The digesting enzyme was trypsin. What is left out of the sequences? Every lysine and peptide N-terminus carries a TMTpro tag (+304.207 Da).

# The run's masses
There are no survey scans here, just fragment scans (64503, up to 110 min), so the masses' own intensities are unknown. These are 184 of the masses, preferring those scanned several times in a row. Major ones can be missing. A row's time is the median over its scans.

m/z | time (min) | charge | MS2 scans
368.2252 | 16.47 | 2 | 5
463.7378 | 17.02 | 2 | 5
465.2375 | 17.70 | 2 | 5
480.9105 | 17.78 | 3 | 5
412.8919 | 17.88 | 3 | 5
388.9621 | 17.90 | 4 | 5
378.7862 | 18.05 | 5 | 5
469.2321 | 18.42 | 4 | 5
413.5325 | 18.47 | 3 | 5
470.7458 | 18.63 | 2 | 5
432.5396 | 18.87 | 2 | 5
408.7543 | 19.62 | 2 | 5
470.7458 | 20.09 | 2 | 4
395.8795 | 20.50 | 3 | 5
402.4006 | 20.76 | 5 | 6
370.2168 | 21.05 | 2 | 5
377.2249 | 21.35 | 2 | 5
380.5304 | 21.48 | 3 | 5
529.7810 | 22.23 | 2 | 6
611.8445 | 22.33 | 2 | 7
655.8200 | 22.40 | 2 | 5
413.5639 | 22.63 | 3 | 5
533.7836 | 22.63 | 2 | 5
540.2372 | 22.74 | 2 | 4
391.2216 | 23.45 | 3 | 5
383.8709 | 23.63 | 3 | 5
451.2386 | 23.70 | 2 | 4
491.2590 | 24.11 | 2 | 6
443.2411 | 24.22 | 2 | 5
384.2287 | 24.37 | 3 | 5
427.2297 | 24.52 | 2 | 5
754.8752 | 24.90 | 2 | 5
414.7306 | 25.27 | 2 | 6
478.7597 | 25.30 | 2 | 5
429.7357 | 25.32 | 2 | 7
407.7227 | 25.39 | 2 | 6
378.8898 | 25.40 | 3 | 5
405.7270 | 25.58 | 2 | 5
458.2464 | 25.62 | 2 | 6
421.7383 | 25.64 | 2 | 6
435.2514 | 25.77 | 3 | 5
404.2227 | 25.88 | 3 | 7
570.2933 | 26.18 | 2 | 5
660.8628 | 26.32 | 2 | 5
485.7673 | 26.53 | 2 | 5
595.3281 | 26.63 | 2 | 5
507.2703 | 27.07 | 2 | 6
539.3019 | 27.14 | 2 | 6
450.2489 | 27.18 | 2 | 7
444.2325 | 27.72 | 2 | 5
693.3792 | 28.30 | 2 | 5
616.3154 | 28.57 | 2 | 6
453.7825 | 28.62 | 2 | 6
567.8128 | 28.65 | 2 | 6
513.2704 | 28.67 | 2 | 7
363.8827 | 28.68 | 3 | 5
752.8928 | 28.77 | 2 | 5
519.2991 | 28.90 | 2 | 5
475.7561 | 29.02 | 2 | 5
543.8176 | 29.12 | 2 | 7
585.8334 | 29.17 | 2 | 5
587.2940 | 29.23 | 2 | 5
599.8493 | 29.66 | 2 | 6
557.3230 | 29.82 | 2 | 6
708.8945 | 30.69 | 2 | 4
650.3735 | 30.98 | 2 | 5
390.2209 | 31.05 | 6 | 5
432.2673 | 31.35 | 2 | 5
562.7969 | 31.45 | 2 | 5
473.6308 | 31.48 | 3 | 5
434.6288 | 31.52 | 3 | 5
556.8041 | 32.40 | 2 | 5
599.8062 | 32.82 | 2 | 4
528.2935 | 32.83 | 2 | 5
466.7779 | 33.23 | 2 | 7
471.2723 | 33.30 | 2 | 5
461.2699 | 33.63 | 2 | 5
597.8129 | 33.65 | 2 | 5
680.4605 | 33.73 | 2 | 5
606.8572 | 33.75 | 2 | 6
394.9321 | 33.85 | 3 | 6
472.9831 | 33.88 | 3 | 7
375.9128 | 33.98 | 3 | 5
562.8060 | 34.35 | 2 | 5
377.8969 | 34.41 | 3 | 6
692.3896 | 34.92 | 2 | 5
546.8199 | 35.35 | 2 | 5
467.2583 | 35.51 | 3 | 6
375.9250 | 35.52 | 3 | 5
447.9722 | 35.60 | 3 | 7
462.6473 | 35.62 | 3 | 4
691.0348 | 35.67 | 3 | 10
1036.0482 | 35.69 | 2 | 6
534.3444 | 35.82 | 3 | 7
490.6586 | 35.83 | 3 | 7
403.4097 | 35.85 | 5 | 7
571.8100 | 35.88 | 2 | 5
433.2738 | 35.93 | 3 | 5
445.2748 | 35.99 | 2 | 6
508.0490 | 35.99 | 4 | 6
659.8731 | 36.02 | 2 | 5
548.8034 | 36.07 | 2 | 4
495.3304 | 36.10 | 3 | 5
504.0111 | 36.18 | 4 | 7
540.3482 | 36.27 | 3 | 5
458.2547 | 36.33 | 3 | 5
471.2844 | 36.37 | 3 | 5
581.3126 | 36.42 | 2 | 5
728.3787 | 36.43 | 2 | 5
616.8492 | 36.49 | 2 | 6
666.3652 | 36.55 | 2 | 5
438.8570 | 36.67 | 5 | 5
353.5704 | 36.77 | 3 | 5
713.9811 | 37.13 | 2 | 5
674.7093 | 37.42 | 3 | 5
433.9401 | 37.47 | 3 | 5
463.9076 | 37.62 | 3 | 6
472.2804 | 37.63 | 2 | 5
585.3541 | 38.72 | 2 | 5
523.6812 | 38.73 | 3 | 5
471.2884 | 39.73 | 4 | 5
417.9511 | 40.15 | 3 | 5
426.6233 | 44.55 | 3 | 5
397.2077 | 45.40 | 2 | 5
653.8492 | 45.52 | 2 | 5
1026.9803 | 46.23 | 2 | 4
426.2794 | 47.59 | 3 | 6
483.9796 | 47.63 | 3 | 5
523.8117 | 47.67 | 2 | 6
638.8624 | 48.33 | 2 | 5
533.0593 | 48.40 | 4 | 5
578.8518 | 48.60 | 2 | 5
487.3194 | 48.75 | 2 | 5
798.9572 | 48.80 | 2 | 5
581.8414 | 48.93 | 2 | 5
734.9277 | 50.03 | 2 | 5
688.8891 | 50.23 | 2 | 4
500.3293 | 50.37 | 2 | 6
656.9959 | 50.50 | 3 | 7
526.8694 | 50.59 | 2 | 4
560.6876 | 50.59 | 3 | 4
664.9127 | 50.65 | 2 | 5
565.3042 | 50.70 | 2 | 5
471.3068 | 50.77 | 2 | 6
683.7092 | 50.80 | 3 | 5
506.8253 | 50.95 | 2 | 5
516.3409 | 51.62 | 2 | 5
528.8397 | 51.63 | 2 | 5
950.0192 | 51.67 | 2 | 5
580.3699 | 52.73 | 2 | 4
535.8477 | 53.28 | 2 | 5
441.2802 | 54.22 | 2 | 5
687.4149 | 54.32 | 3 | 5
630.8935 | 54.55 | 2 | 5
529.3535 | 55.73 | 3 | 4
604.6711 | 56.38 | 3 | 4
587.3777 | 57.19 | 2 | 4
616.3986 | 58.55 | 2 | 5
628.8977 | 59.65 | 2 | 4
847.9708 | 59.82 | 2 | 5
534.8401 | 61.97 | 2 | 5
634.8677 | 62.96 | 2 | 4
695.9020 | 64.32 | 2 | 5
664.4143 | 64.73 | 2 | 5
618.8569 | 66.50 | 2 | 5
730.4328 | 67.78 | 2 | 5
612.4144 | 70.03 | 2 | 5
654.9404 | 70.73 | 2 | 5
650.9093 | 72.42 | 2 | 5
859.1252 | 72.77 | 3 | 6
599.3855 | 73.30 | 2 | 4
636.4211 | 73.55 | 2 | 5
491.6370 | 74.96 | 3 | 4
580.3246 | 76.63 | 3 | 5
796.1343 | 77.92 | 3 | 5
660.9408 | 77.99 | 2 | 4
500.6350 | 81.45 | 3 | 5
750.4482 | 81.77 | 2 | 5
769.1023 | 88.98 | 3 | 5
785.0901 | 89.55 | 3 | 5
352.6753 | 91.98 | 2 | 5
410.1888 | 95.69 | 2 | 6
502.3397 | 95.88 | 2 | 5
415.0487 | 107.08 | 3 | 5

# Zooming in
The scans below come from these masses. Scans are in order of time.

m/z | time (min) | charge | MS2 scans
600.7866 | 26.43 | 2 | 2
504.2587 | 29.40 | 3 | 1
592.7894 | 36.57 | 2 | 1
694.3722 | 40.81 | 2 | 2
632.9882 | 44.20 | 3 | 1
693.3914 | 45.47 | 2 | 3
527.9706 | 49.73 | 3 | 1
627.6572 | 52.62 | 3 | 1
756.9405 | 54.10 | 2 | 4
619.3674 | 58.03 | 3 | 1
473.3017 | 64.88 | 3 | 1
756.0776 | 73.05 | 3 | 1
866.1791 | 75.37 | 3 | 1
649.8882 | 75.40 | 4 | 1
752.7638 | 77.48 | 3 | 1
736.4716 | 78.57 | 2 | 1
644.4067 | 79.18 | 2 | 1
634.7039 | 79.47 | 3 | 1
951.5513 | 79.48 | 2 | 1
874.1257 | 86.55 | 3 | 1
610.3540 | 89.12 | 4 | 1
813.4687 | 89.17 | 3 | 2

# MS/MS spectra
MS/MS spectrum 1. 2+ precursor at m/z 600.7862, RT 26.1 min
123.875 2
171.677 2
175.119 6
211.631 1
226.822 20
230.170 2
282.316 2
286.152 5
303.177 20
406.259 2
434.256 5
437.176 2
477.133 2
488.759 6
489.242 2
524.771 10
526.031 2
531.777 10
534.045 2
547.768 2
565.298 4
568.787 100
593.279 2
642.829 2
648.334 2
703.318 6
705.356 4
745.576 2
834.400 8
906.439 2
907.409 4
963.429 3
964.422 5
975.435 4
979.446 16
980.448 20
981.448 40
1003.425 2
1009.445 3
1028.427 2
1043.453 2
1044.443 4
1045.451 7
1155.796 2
Identified fragments:
- 175.119: y1
- 303.177: y2
- 489.242: y4
- 434.256: b1
- 565.298: b2
- 286.152: y2-NH3
- 703.318: y6-CH4SO
- 648.334: b3-CH4SO
- 705.356: b4-CH4SO
- 834.400: b5-CH4SO
- 406.259: a1
- 568.787: p-CH4SO++
Potential peptides:
- EMM[+15.9949]GEQR	strong

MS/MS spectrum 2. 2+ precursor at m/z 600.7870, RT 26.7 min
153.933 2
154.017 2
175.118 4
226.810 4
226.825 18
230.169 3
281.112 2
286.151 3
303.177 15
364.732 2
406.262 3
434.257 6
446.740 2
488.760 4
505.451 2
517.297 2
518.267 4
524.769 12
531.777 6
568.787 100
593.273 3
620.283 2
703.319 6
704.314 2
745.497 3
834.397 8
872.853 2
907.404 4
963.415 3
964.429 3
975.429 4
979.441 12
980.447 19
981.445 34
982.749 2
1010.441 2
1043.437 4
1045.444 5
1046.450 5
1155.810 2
Same precursor as scan 1. A modification may sit on another residue here, which would move the fragments between the two sites. The peaks in common include that scan's b1, y1 and y2.
Identified fragments:
- 175.118: y1
- 303.177: y2
- 620.283: y5
- 434.257: b1
- 286.151: y2-NH3
- 703.319: y6-CH4SO
- 517.297: b2-CH4SO
- 834.397: b5-CH4SO
- 406.262: a1
- 568.787: p-CH4SO++
Potential peptides:
- EM[+15.9949]MGEQR	strong

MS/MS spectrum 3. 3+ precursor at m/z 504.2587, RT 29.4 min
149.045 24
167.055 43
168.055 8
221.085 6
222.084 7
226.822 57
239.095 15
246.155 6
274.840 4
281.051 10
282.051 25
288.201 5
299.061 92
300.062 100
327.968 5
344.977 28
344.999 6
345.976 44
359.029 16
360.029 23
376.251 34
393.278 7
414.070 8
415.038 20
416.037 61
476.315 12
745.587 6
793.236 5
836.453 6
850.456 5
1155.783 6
Identified fragments: none
Potential peptides: unassigned

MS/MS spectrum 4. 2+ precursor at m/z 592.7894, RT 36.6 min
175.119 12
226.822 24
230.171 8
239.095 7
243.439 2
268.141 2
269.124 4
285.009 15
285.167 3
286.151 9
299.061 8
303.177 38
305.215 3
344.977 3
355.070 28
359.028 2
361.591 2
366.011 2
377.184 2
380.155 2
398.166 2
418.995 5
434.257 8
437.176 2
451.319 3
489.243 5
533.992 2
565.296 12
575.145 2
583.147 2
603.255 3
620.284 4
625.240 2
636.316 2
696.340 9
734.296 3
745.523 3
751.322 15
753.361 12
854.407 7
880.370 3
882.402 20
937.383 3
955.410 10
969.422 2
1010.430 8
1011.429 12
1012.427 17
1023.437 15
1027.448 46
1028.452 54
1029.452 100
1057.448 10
Against scan 1, this peptide measures about 15.99 Da lighter. The peaks in common include scan 1's b1, b2, y1, y2 and y4.
Identified fragments:
- 175.119: y1
- 303.177: y2
- 489.243: y4
- 620.284: y5
- 751.322: y6
- 434.257: b1
- 565.296: b2
- 696.340: b3
- 753.361: b4
- 882.402: b5
- 285.167: y2-H2O
- 286.151: y2-NH3
- 603.255: y5-NH3
- 734.296: y6-NH3
- 854.407: a5
- 305.215: tag ion
Potential peptides:
- EMMGEQR	very strong

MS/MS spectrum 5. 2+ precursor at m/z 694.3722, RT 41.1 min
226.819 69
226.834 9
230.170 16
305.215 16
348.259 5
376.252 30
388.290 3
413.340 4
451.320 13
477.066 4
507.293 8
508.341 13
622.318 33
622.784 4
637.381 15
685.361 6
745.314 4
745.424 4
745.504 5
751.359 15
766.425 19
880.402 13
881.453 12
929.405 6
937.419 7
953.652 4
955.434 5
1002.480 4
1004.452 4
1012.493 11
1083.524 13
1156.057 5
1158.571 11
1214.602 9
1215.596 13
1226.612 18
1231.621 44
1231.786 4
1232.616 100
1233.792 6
Identified fragments:
- 451.320: y1
- 508.341: y2
- 637.381: y3
- 766.425: y4
- 881.453: y5
- 1012.493: y6
- 376.252: b1
- 507.293: b2
- 622.318: b3
- 751.359: b4
- 880.402: b5
- 937.419: b6
- 348.259: a1
- 685.361: p-H2O++
- 305.215: tag ion
Potential peptides:
- AMDEQ[+0.9840]GK	very strong

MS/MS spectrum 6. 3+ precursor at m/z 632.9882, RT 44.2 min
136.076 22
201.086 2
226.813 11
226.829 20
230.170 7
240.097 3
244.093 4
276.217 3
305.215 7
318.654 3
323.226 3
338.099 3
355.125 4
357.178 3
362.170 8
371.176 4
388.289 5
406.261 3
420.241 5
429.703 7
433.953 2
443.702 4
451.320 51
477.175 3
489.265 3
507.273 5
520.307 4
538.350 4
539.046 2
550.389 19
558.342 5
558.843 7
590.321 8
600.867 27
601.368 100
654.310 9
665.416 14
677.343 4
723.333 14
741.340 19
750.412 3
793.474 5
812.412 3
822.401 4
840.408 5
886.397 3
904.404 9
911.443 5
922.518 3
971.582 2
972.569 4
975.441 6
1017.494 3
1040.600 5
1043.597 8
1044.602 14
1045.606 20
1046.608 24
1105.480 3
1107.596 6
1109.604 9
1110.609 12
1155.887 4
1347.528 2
Identified fragments:
- 451.320: y1
- 550.389: y2
- 665.416: y3
- 793.474: y4
- 922.518: y5
- 420.241: b1
- 507.273: b2
- 654.310: b3
- 741.340: b4
- 904.404: b5
- 975.441: b6
- 489.265: b2-H2O
- 677.343: b4-CH4SO
- 723.333: b4-H2O
- 840.408: b5-CH4SO
- 886.397: b5-H2O
- 911.443: b6-CH4SO
- 136.076: imm(Y)
- 305.215: tag ion
Potential peptides:
- DSM[+15.9949]SYAEQDVK	very strong

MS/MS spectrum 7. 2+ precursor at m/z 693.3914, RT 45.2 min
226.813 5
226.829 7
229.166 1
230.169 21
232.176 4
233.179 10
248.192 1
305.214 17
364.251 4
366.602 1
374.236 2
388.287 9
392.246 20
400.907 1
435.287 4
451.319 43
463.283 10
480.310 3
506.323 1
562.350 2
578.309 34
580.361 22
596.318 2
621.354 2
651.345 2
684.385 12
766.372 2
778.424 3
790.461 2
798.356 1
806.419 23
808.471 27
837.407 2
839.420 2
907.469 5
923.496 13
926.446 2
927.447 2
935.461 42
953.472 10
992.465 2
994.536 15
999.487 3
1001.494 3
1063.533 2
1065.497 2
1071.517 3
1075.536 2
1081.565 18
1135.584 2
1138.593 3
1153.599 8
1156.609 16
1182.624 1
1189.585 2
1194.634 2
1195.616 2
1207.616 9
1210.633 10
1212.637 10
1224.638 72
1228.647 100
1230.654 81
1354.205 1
Identified fragments:
- 451.319: y1
- 580.361: y2
- 808.471: y4
- 923.496: y5
- 994.536: y6
- 392.246: b1
- 463.283: b2
- 578.309: b3
- 806.419: b5
- 935.461: b6
- 562.350: y2-H2O
- 790.461: y4-H2O
- 364.251: a1
- 435.287: a2
- 778.424: a5
- 907.469: a6
- 684.385: p-H2O++
- 305.214: tag ion
Potential peptides:
- SADDLEK	strong

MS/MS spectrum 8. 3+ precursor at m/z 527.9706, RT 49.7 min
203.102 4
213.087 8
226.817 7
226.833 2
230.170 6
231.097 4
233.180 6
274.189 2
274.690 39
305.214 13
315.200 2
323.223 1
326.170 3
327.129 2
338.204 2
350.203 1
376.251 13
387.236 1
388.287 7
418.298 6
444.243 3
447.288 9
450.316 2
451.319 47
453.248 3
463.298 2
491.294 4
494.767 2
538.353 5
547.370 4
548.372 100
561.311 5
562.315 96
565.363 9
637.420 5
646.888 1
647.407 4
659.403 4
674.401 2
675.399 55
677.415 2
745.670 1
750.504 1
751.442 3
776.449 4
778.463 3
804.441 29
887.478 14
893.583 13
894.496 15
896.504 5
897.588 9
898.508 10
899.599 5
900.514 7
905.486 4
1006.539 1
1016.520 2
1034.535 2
Identified fragments:
- 451.319: y1
- 548.372: y2
- 274.690: y2++
- 677.415: y3
- 778.463: y4
- 376.251: b1
- 447.288: b2
- 562.315: b3
- 675.399: b4
- 804.441: b5
- 905.486: b6
- 1034.535: b7
- 659.403: y3-H2O
- 887.478: b6-H2O
- 1016.520: b7-H2O
- 647.407: a4
- 776.449: a5
- 1006.539: a7
- 203.102: int ET-CO
- 213.087: int ET-H2O
- 231.097: int ET
- 305.214: tag ion
Potential peptides:
- AADLETEPK	very strong

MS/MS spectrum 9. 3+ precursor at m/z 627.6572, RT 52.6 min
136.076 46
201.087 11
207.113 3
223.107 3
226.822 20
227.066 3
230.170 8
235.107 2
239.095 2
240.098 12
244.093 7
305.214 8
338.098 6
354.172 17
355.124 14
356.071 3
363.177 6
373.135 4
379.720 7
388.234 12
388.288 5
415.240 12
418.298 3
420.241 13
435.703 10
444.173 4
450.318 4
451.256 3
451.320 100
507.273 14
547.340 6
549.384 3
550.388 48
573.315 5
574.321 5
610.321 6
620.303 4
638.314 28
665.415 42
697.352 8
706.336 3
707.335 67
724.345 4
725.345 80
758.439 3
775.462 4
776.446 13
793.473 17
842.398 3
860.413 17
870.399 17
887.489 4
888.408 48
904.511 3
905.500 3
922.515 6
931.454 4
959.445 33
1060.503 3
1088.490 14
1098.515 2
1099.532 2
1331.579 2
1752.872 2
Relative to scan 6, this peptide measures about 15.99 Da lighter. Shared peaks include that scan's b1, b2, y1, y2, y3, y4 and y5. Shifted by that mass: scan 6's b3 to 638.314, b4 to 725.345, b5 to 888.408, b6 to 959.445.
Identified fragments:
- 451.320: y1
- 550.388: y2
- 665.415: y3
- 793.473: y4
- 922.515: y5
- 420.241: b1
- 507.273: b2
- 638.314: b3
- 725.345: b4
- 888.408: b5
- 959.445: b6
- 1088.490: b7
- 1331.579: b9
- 775.462: y4-H2O
- 776.446: y4-NH3
- 388.234: y4-H2O++
- 904.511: y5-H2O
- 620.303: b3-H2O
- 707.335: b4-H2O
- 870.399: b5-H2O
- 610.321: a3
- 697.352: a4
- 860.413: a5
- 931.454: a6
- 201.087: int AE
- 207.113: int YA-CO
- 235.107: int YA
- 244.093: int QD
- 355.124: int EQD-H2O
- 373.135: int EQD
- 444.173: int AEQD
- 136.076: imm(Y)
- 305.214: tag ion
Potential peptides:
- DSMSYAEQDVK	very strong

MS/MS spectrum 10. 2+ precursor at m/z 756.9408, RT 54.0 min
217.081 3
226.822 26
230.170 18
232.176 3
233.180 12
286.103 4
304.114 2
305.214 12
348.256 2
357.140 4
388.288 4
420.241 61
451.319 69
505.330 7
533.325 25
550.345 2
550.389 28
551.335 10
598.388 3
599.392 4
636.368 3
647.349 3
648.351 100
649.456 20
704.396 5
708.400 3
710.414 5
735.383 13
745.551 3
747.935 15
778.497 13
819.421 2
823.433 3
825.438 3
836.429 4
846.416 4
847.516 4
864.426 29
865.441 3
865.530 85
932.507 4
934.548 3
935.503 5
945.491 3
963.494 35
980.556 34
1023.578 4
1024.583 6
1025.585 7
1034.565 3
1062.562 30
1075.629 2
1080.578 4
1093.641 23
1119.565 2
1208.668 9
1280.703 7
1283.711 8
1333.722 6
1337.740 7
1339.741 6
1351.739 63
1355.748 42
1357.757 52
Identified fragments:
- 451.319: y1
- 778.497: y4
- 865.530: y5
- 980.556: y6
- 1093.641: y7
- 420.241: b1
- 533.325: b2
- 648.351: b3
- 735.383: b4
- 1062.562: b7
- 847.516: y5-H2O
- 1075.629: y7-H2O
- 505.330: a2
- 1034.565: a7
- 747.935: p-H2O++
- 305.214: tag ion
Potential peptides:
- DLDSLVDK	moderate
- DLSDLDVK	very weak

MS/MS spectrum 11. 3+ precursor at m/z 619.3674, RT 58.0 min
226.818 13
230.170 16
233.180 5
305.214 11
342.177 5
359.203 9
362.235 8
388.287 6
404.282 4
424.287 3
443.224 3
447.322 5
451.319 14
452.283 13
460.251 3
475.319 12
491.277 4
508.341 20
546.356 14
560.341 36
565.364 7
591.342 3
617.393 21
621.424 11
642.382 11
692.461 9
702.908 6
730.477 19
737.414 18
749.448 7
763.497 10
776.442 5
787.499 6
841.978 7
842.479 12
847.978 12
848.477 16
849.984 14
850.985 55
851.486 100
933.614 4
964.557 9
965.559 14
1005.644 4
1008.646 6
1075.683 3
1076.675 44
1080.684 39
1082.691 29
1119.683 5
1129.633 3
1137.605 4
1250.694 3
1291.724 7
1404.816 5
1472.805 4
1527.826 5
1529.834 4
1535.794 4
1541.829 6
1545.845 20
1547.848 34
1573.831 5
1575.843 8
Identified fragments:
- 359.203: y3
- 460.251: y4
- 1005.644: y6
- 1119.683: y8
- 560.341: y8++
- 1291.724: y10
- 1404.816: y11
- 702.908: y11++
- 452.283: b1
- 565.364: b2
- 737.414: b4
- 642.382: b7++
- 749.448: b9++
- 342.177: y3-NH3
- 443.224: y4-NH3
- 424.287: a1
- 305.214: tag ion
Potential peptides:
- FIGDGGKITPSR	very strong

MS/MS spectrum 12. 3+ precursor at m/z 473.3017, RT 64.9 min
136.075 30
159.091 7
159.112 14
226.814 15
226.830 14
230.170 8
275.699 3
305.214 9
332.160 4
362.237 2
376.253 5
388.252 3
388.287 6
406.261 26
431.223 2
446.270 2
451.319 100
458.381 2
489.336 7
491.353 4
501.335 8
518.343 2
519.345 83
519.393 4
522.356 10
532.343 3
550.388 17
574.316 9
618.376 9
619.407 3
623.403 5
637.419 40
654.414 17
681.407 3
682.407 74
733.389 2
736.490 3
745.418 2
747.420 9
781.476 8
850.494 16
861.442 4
Identified fragments:
- 451.319: y1
- 550.388: y2
- 275.699: y2++
- 637.419: y3
- 736.490: y4
- 406.261: b1
- 519.345: b2
- 682.407: b3
- 781.476: b4
- 619.407: y3-H2O
- 501.335: b2-H2O
- 850.494: b5-H2O
- 491.353: a2
- 654.414: a3
- 136.075: imm(Y)
- 305.214: tag ion
Potential peptides:
- TLYVSVK	very strong

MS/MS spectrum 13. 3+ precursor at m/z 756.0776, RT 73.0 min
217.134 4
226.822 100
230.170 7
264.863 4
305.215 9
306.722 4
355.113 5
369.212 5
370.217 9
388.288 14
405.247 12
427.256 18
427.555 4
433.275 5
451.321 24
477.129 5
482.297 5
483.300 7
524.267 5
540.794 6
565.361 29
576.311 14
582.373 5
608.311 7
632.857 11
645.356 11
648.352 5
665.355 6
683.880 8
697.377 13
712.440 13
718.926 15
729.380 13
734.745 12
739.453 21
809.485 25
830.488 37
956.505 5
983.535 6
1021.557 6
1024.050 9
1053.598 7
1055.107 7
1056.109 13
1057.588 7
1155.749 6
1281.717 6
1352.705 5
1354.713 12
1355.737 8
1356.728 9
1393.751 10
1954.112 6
Identified fragments:
- 451.321: y1
- 565.361: y2
- 809.485: y4
- 405.247: y4++
- 524.267: b5++
- 608.311: b7++
- 729.380: b9++
- 983.535: b5-CH4SO
- 1393.751: b9-CH4SO
- 734.745: p-CH4SO+++
- 305.215: tag ion
Potential peptides:
- M[+15.9949]REFYPALEPFNK	very strong

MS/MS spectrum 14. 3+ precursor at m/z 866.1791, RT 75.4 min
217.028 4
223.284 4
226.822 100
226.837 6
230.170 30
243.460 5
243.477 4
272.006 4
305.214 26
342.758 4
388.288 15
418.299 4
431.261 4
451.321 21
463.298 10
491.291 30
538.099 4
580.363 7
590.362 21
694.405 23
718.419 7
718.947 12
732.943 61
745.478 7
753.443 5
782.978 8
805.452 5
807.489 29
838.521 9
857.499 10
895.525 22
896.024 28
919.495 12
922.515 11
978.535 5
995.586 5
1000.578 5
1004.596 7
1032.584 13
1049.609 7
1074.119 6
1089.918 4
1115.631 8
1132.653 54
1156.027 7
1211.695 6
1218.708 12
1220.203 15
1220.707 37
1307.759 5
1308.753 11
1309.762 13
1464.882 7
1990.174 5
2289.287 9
Identified fragments:
- 451.321: y1
- 580.363: y2
- 694.405: y3
- 807.489: y4
- 922.515: y5
- 1132.653: y7
- 782.978: y8++
- 491.291: b1
- 590.362: b2
- 718.419: b3
- 805.452: b4
- 919.495: b5
- 1032.584: b6
- 1464.882: b7
- 732.943: b7++
- 895.525: b10++
- 1115.631: y7-NH3
- 1000.578: b12-NH3++
- 463.298: a1
- 305.214: tag ion
- 896.024: b10++ M+1
Potential peptides:
- WVQSNLKPLDINEK	very strong

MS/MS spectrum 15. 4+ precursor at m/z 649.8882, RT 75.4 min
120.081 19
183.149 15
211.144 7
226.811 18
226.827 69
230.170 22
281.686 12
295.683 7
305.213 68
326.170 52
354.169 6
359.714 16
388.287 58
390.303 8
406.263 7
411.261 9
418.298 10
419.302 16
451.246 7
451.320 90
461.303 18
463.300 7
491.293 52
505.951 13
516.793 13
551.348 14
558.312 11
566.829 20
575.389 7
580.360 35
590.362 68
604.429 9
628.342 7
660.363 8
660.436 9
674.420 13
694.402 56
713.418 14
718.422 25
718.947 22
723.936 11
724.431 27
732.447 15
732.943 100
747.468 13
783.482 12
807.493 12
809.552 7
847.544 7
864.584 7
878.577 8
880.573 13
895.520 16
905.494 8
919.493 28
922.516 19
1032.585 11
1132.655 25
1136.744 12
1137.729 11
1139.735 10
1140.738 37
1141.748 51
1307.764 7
Same neutral mass as scan 14, in a different charge state and at about the same time. Recurring here: that scan's b7++, b10++, y1, y2, y3, y4, y5 and y7.
Identified fragments:
- 451.320: y1
- 580.360: y2
- 694.402: y3
- 807.493: y4
- 922.516: y5
- 1132.655: y7
- 566.829: y7++
- 491.293: b1
- 590.362: b2
- 718.422: b3
- 919.493: b5
- 1032.585: b6
- 732.943: b7++
- 895.520: b10++
- 905.494: y5-NH3
- 558.312: y7-NH3++
- 723.936: b7-H2O++
- 724.431: b7-NH3++
- 463.300: a1
- 183.149: int PL-CO
- 211.144: int PL
- 326.170: int PLD
- 660.436: int NLK
- 747.468: int SNLK
- 305.213: tag ion
Potential peptides:
- WVQSNLKPLDINEK	very strong

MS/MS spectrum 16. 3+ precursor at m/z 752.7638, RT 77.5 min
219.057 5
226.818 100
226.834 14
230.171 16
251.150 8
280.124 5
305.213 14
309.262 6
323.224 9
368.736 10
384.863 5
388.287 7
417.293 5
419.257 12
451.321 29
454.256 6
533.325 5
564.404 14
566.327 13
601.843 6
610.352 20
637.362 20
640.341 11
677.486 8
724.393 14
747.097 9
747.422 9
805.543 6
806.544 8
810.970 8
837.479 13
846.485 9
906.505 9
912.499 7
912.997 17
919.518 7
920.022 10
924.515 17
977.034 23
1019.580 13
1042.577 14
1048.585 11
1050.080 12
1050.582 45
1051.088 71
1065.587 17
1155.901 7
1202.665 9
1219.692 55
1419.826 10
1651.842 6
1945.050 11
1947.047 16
Identified fragments:
- 451.321: y1
- 368.736: y3++
- 1219.692: y8
- 610.352: y8++
- 1419.826: y10
- 919.518: y14++
- 419.257: b1
- 566.327: b2
- 637.362: b3
- 724.393: b4
- 837.479: b5
- 924.515: b6
- 1048.585: y6-NH3
- 1202.665: y8-NH3
- 601.843: y8-NH3++
- 906.505: b6-H2O
- 1019.580: b7-H2O
- 747.097: p-NH3+++
- 305.213: tag ion
- 920.022: y14++ M+1
Potential peptides:
- NFASLSLPGLSEERK	very strong

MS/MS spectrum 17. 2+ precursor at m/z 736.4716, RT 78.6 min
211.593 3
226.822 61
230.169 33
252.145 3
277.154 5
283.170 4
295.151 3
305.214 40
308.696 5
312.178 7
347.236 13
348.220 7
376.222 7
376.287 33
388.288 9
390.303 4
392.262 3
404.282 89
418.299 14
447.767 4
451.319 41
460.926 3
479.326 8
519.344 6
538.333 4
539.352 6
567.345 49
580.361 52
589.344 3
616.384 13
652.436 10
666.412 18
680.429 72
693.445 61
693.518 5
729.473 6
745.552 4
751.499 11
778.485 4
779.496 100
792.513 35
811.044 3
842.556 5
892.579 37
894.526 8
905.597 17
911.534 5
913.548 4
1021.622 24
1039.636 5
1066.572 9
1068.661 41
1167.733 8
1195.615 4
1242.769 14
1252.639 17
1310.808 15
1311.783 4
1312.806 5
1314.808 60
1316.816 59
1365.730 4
Identified fragments:
- 451.319: y1
- 580.361: y2
- 693.445: y3
- 792.513: y4
- 905.597: y5
- 1068.661: y6
- 404.282: b1
- 567.345: b2
- 680.429: b3
- 779.496: b4
- 892.579: b5
- 1021.622: b6
- 376.287: a1
- 539.352: a2
- 652.436: a3
- 751.499: a4
- 277.154: int YL
- 376.222: int YLV
- 305.214: tag ion
Potential peptides:
- VYLVIEK	very strong

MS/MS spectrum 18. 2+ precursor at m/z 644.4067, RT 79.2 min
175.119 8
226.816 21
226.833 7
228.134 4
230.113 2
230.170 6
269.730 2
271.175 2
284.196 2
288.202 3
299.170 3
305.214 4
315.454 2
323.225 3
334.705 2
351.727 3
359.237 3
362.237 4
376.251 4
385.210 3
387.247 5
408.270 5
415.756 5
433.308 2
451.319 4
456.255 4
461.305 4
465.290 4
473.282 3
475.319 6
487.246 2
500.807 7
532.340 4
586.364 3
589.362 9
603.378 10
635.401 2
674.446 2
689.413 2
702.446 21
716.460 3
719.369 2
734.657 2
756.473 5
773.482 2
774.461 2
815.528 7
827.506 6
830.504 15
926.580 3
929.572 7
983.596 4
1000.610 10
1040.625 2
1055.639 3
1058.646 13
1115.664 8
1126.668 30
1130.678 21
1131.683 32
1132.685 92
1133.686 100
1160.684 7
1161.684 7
Identified fragments:
- 175.119: y1
- 288.202: y2
- 359.237: y3
- 473.282: y4
- 586.364: y5
- 756.473: y7
- 827.506: y8
- 926.580: y9
- 362.237: b1
- 461.305: b2
- 532.340: b3
- 589.362: b4
- 702.446: b5
- 815.528: b6
- 929.572: b7
- 1000.610: b8
- 271.175: y2-NH3
- 456.255: y4-NH3
- 983.596: b8-NH3
- 433.308: a2
- 674.446: a5
- 635.401: p-H2O++
- 305.214: tag ion
Potential peptides:
- GVAGLINAIR	very strong

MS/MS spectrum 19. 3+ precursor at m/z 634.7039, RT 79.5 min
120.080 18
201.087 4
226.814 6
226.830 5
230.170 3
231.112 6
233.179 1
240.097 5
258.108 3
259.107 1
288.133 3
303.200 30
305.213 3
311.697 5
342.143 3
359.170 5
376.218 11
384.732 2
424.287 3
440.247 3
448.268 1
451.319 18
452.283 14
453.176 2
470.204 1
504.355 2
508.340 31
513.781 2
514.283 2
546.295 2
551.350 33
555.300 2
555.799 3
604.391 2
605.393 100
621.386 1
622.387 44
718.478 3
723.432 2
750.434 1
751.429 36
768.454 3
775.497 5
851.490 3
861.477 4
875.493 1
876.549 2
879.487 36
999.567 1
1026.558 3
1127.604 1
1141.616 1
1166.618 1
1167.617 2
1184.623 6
Identified fragments:
- 451.319: y1
- 508.340: y2
- 605.393: y3
- 303.200: y3++
- 718.478: y4
- 775.497: y5
- 876.549: y6
- 452.283: b1
- 551.350: b2
- 622.387: b3
- 751.429: b4
- 879.487: b5
- 1026.558: b6
- 1127.604: b7
- 1184.623: b8
- 861.477: b5-H2O
- 1166.618: b8-H2O
- 424.287: a1
- 723.432: a4
- 851.490: a5
- 201.087: int AE
- 240.097: int EQ-H2O
- 258.108: int EQ
- 120.080: imm(F)
- 305.213: tag ion
Potential peptides:
- FVAEQFTGLPGK	very strong

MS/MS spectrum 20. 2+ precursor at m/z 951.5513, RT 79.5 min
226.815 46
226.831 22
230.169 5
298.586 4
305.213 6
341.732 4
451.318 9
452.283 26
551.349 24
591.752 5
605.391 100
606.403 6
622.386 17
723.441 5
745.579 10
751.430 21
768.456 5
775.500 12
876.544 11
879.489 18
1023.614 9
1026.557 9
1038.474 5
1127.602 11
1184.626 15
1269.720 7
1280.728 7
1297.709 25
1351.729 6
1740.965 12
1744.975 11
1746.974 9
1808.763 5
The same neutral mass as scan 19, at another charge and at about the same time. Recurring here: scan 19's b5, b6, b7, b8, y1, y3, y5 and y6.
Identified fragments:
- 451.318: y1
- 605.391: y3
- 775.500: y5
- 876.544: y6
- 1023.614: y7
- 1280.728: y9
- 452.283: b1
- 551.349: b2
- 622.386: b3
- 751.430: b4
- 879.489: b5
- 1026.557: b6
- 1127.602: b7
- 1184.626: b8
- 1297.709: b9
- 1269.720: a9
- 305.213: tag ion
Potential peptides:
- FVAEQFTGLPGK	very strong

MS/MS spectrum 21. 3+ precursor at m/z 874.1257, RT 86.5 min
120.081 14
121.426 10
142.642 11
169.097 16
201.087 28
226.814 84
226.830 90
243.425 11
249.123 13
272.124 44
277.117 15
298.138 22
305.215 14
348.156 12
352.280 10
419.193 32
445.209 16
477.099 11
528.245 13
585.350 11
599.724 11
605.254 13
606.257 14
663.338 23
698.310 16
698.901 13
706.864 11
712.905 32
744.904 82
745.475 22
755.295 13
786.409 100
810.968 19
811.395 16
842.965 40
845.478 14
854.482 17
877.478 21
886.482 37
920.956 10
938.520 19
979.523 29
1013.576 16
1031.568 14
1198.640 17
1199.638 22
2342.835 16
Identified fragments:
- 663.338: y6
- 698.310: b3
- 811.395: b4
- 744.904: b8++
- 842.965: b10++
- 886.482: b11++
- 979.523: b12++
- 877.478: b11-H2O++
- 298.138: int PAE
- 348.156: int AEF
- 445.209: int PAEF
- 120.081: imm(F)
- 305.215: tag ion
Potential peptides:
- M[+15.9949]MDITSGKPVSWPAEFTV	moderate
- MM[+15.9949]DITSGKPVSWPAEFTV	very weak

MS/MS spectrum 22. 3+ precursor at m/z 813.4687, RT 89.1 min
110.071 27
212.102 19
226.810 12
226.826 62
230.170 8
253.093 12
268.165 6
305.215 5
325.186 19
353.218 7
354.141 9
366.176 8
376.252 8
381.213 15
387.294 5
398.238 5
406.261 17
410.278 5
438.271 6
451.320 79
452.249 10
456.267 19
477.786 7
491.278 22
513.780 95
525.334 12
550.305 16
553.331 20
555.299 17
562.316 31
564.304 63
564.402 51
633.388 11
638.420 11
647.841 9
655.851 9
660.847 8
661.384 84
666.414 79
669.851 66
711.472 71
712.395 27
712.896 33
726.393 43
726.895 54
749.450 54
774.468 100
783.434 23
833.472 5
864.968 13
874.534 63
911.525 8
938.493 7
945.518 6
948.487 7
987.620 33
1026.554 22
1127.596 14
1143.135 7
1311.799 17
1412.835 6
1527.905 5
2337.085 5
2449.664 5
Identified fragments:
- 451.320: y1
- 564.402: y2
- 711.472: y3
- 874.534: y4
- 987.620: y5
- 1311.799: y8
- 1412.835: y9
- 376.252: b1
- 491.278: b2
- 562.316: b3
- 661.384: b4
- 774.468: b5
- 911.525: b6
- 456.267: b6++
- 1026.554: b7
- 513.780: b7++
- 1127.596: b8
- 564.304: b8++
- 669.851: b10++
- 726.393: b11++
- 555.299: b8-H2O++
- 660.847: b10-H2O++
- 633.388: a4
- 212.102: int PN
- 253.093: int HD
- 325.186: int PNI
- 354.141: int HDT
- 366.176: int LHD
- 438.271: int PNIL
- 110.071: imm(H)
- 305.215: tag ion
- 726.895: b11++ M+1
Potential peptides:
- ADAVLHDTPNILYFIK	very strong

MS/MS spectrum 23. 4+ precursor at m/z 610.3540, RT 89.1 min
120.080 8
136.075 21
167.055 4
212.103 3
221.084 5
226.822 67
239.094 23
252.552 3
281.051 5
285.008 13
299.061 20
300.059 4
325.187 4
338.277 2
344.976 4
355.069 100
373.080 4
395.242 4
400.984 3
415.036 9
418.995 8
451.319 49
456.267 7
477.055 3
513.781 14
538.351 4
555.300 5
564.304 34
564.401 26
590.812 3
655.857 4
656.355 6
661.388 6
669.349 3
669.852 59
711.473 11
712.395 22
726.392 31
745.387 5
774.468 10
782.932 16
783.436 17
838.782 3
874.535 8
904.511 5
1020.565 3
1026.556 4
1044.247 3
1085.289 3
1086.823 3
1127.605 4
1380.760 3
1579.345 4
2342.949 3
The same neutral mass as scan 22, in a different charge state and at about the same time. Shared peaks include that scan's b8, b8++, b10++, b11++, y1, y2, y3 and y4.
Identified fragments:
- 451.319: y1
- 564.401: y2
- 711.473: y3
- 874.535: y4
- 661.388: b4
- 774.468: b5
- 456.267: b6++
- 1026.556: b7
- 513.781: b7++
- 1127.605: b8
- 564.304: b8++
- 669.852: b10++
- 726.392: b11++
- 782.932: b12++
- 555.300: b8-H2O++
- 212.103: int PN
- 325.187: int PNI
- 120.080: imm(F)
- 136.075: imm(Y)
- 783.436: b12++ M+1
Potential peptides:
- ADAVLHDTPNILYFIK	very strong

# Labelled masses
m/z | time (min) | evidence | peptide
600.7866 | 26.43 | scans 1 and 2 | EMM[+15.9949]GEQR
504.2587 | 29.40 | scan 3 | unlabelled
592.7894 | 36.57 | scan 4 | EMMGEQR
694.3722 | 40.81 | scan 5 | AMDEQ[+0.9840]GK
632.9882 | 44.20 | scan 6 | DSM[+15.9949]SYAEQDVK
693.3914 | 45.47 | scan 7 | SADDLEK
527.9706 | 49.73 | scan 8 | AADLETEPK
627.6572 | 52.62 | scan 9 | DSMSYAEQDVK
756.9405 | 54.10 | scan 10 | DLDSLVDK (uncertain)
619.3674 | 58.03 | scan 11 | FIGDGGKITPSR
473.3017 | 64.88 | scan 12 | TLYVSVK
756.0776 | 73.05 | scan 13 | M[+15.9949]REFYPALEPFNK
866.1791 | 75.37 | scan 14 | WVQSNLKPLDINEK
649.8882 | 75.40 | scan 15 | WVQSNLKPLDINEK
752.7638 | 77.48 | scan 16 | NFASLSLPGLSEERK
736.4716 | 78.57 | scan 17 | VYLVIEK
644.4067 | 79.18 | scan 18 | GVAGLINAIR
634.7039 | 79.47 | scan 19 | FVAEQFTGLPGK
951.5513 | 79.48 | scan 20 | FVAEQFTGLPGK
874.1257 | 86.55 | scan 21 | M[+15.9949]MDITSGKPVSWPAEFTV (site uncertain)
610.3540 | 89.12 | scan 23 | ADAVLHDTPNILYFIK
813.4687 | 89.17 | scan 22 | ADAVLHDTPNILYFIK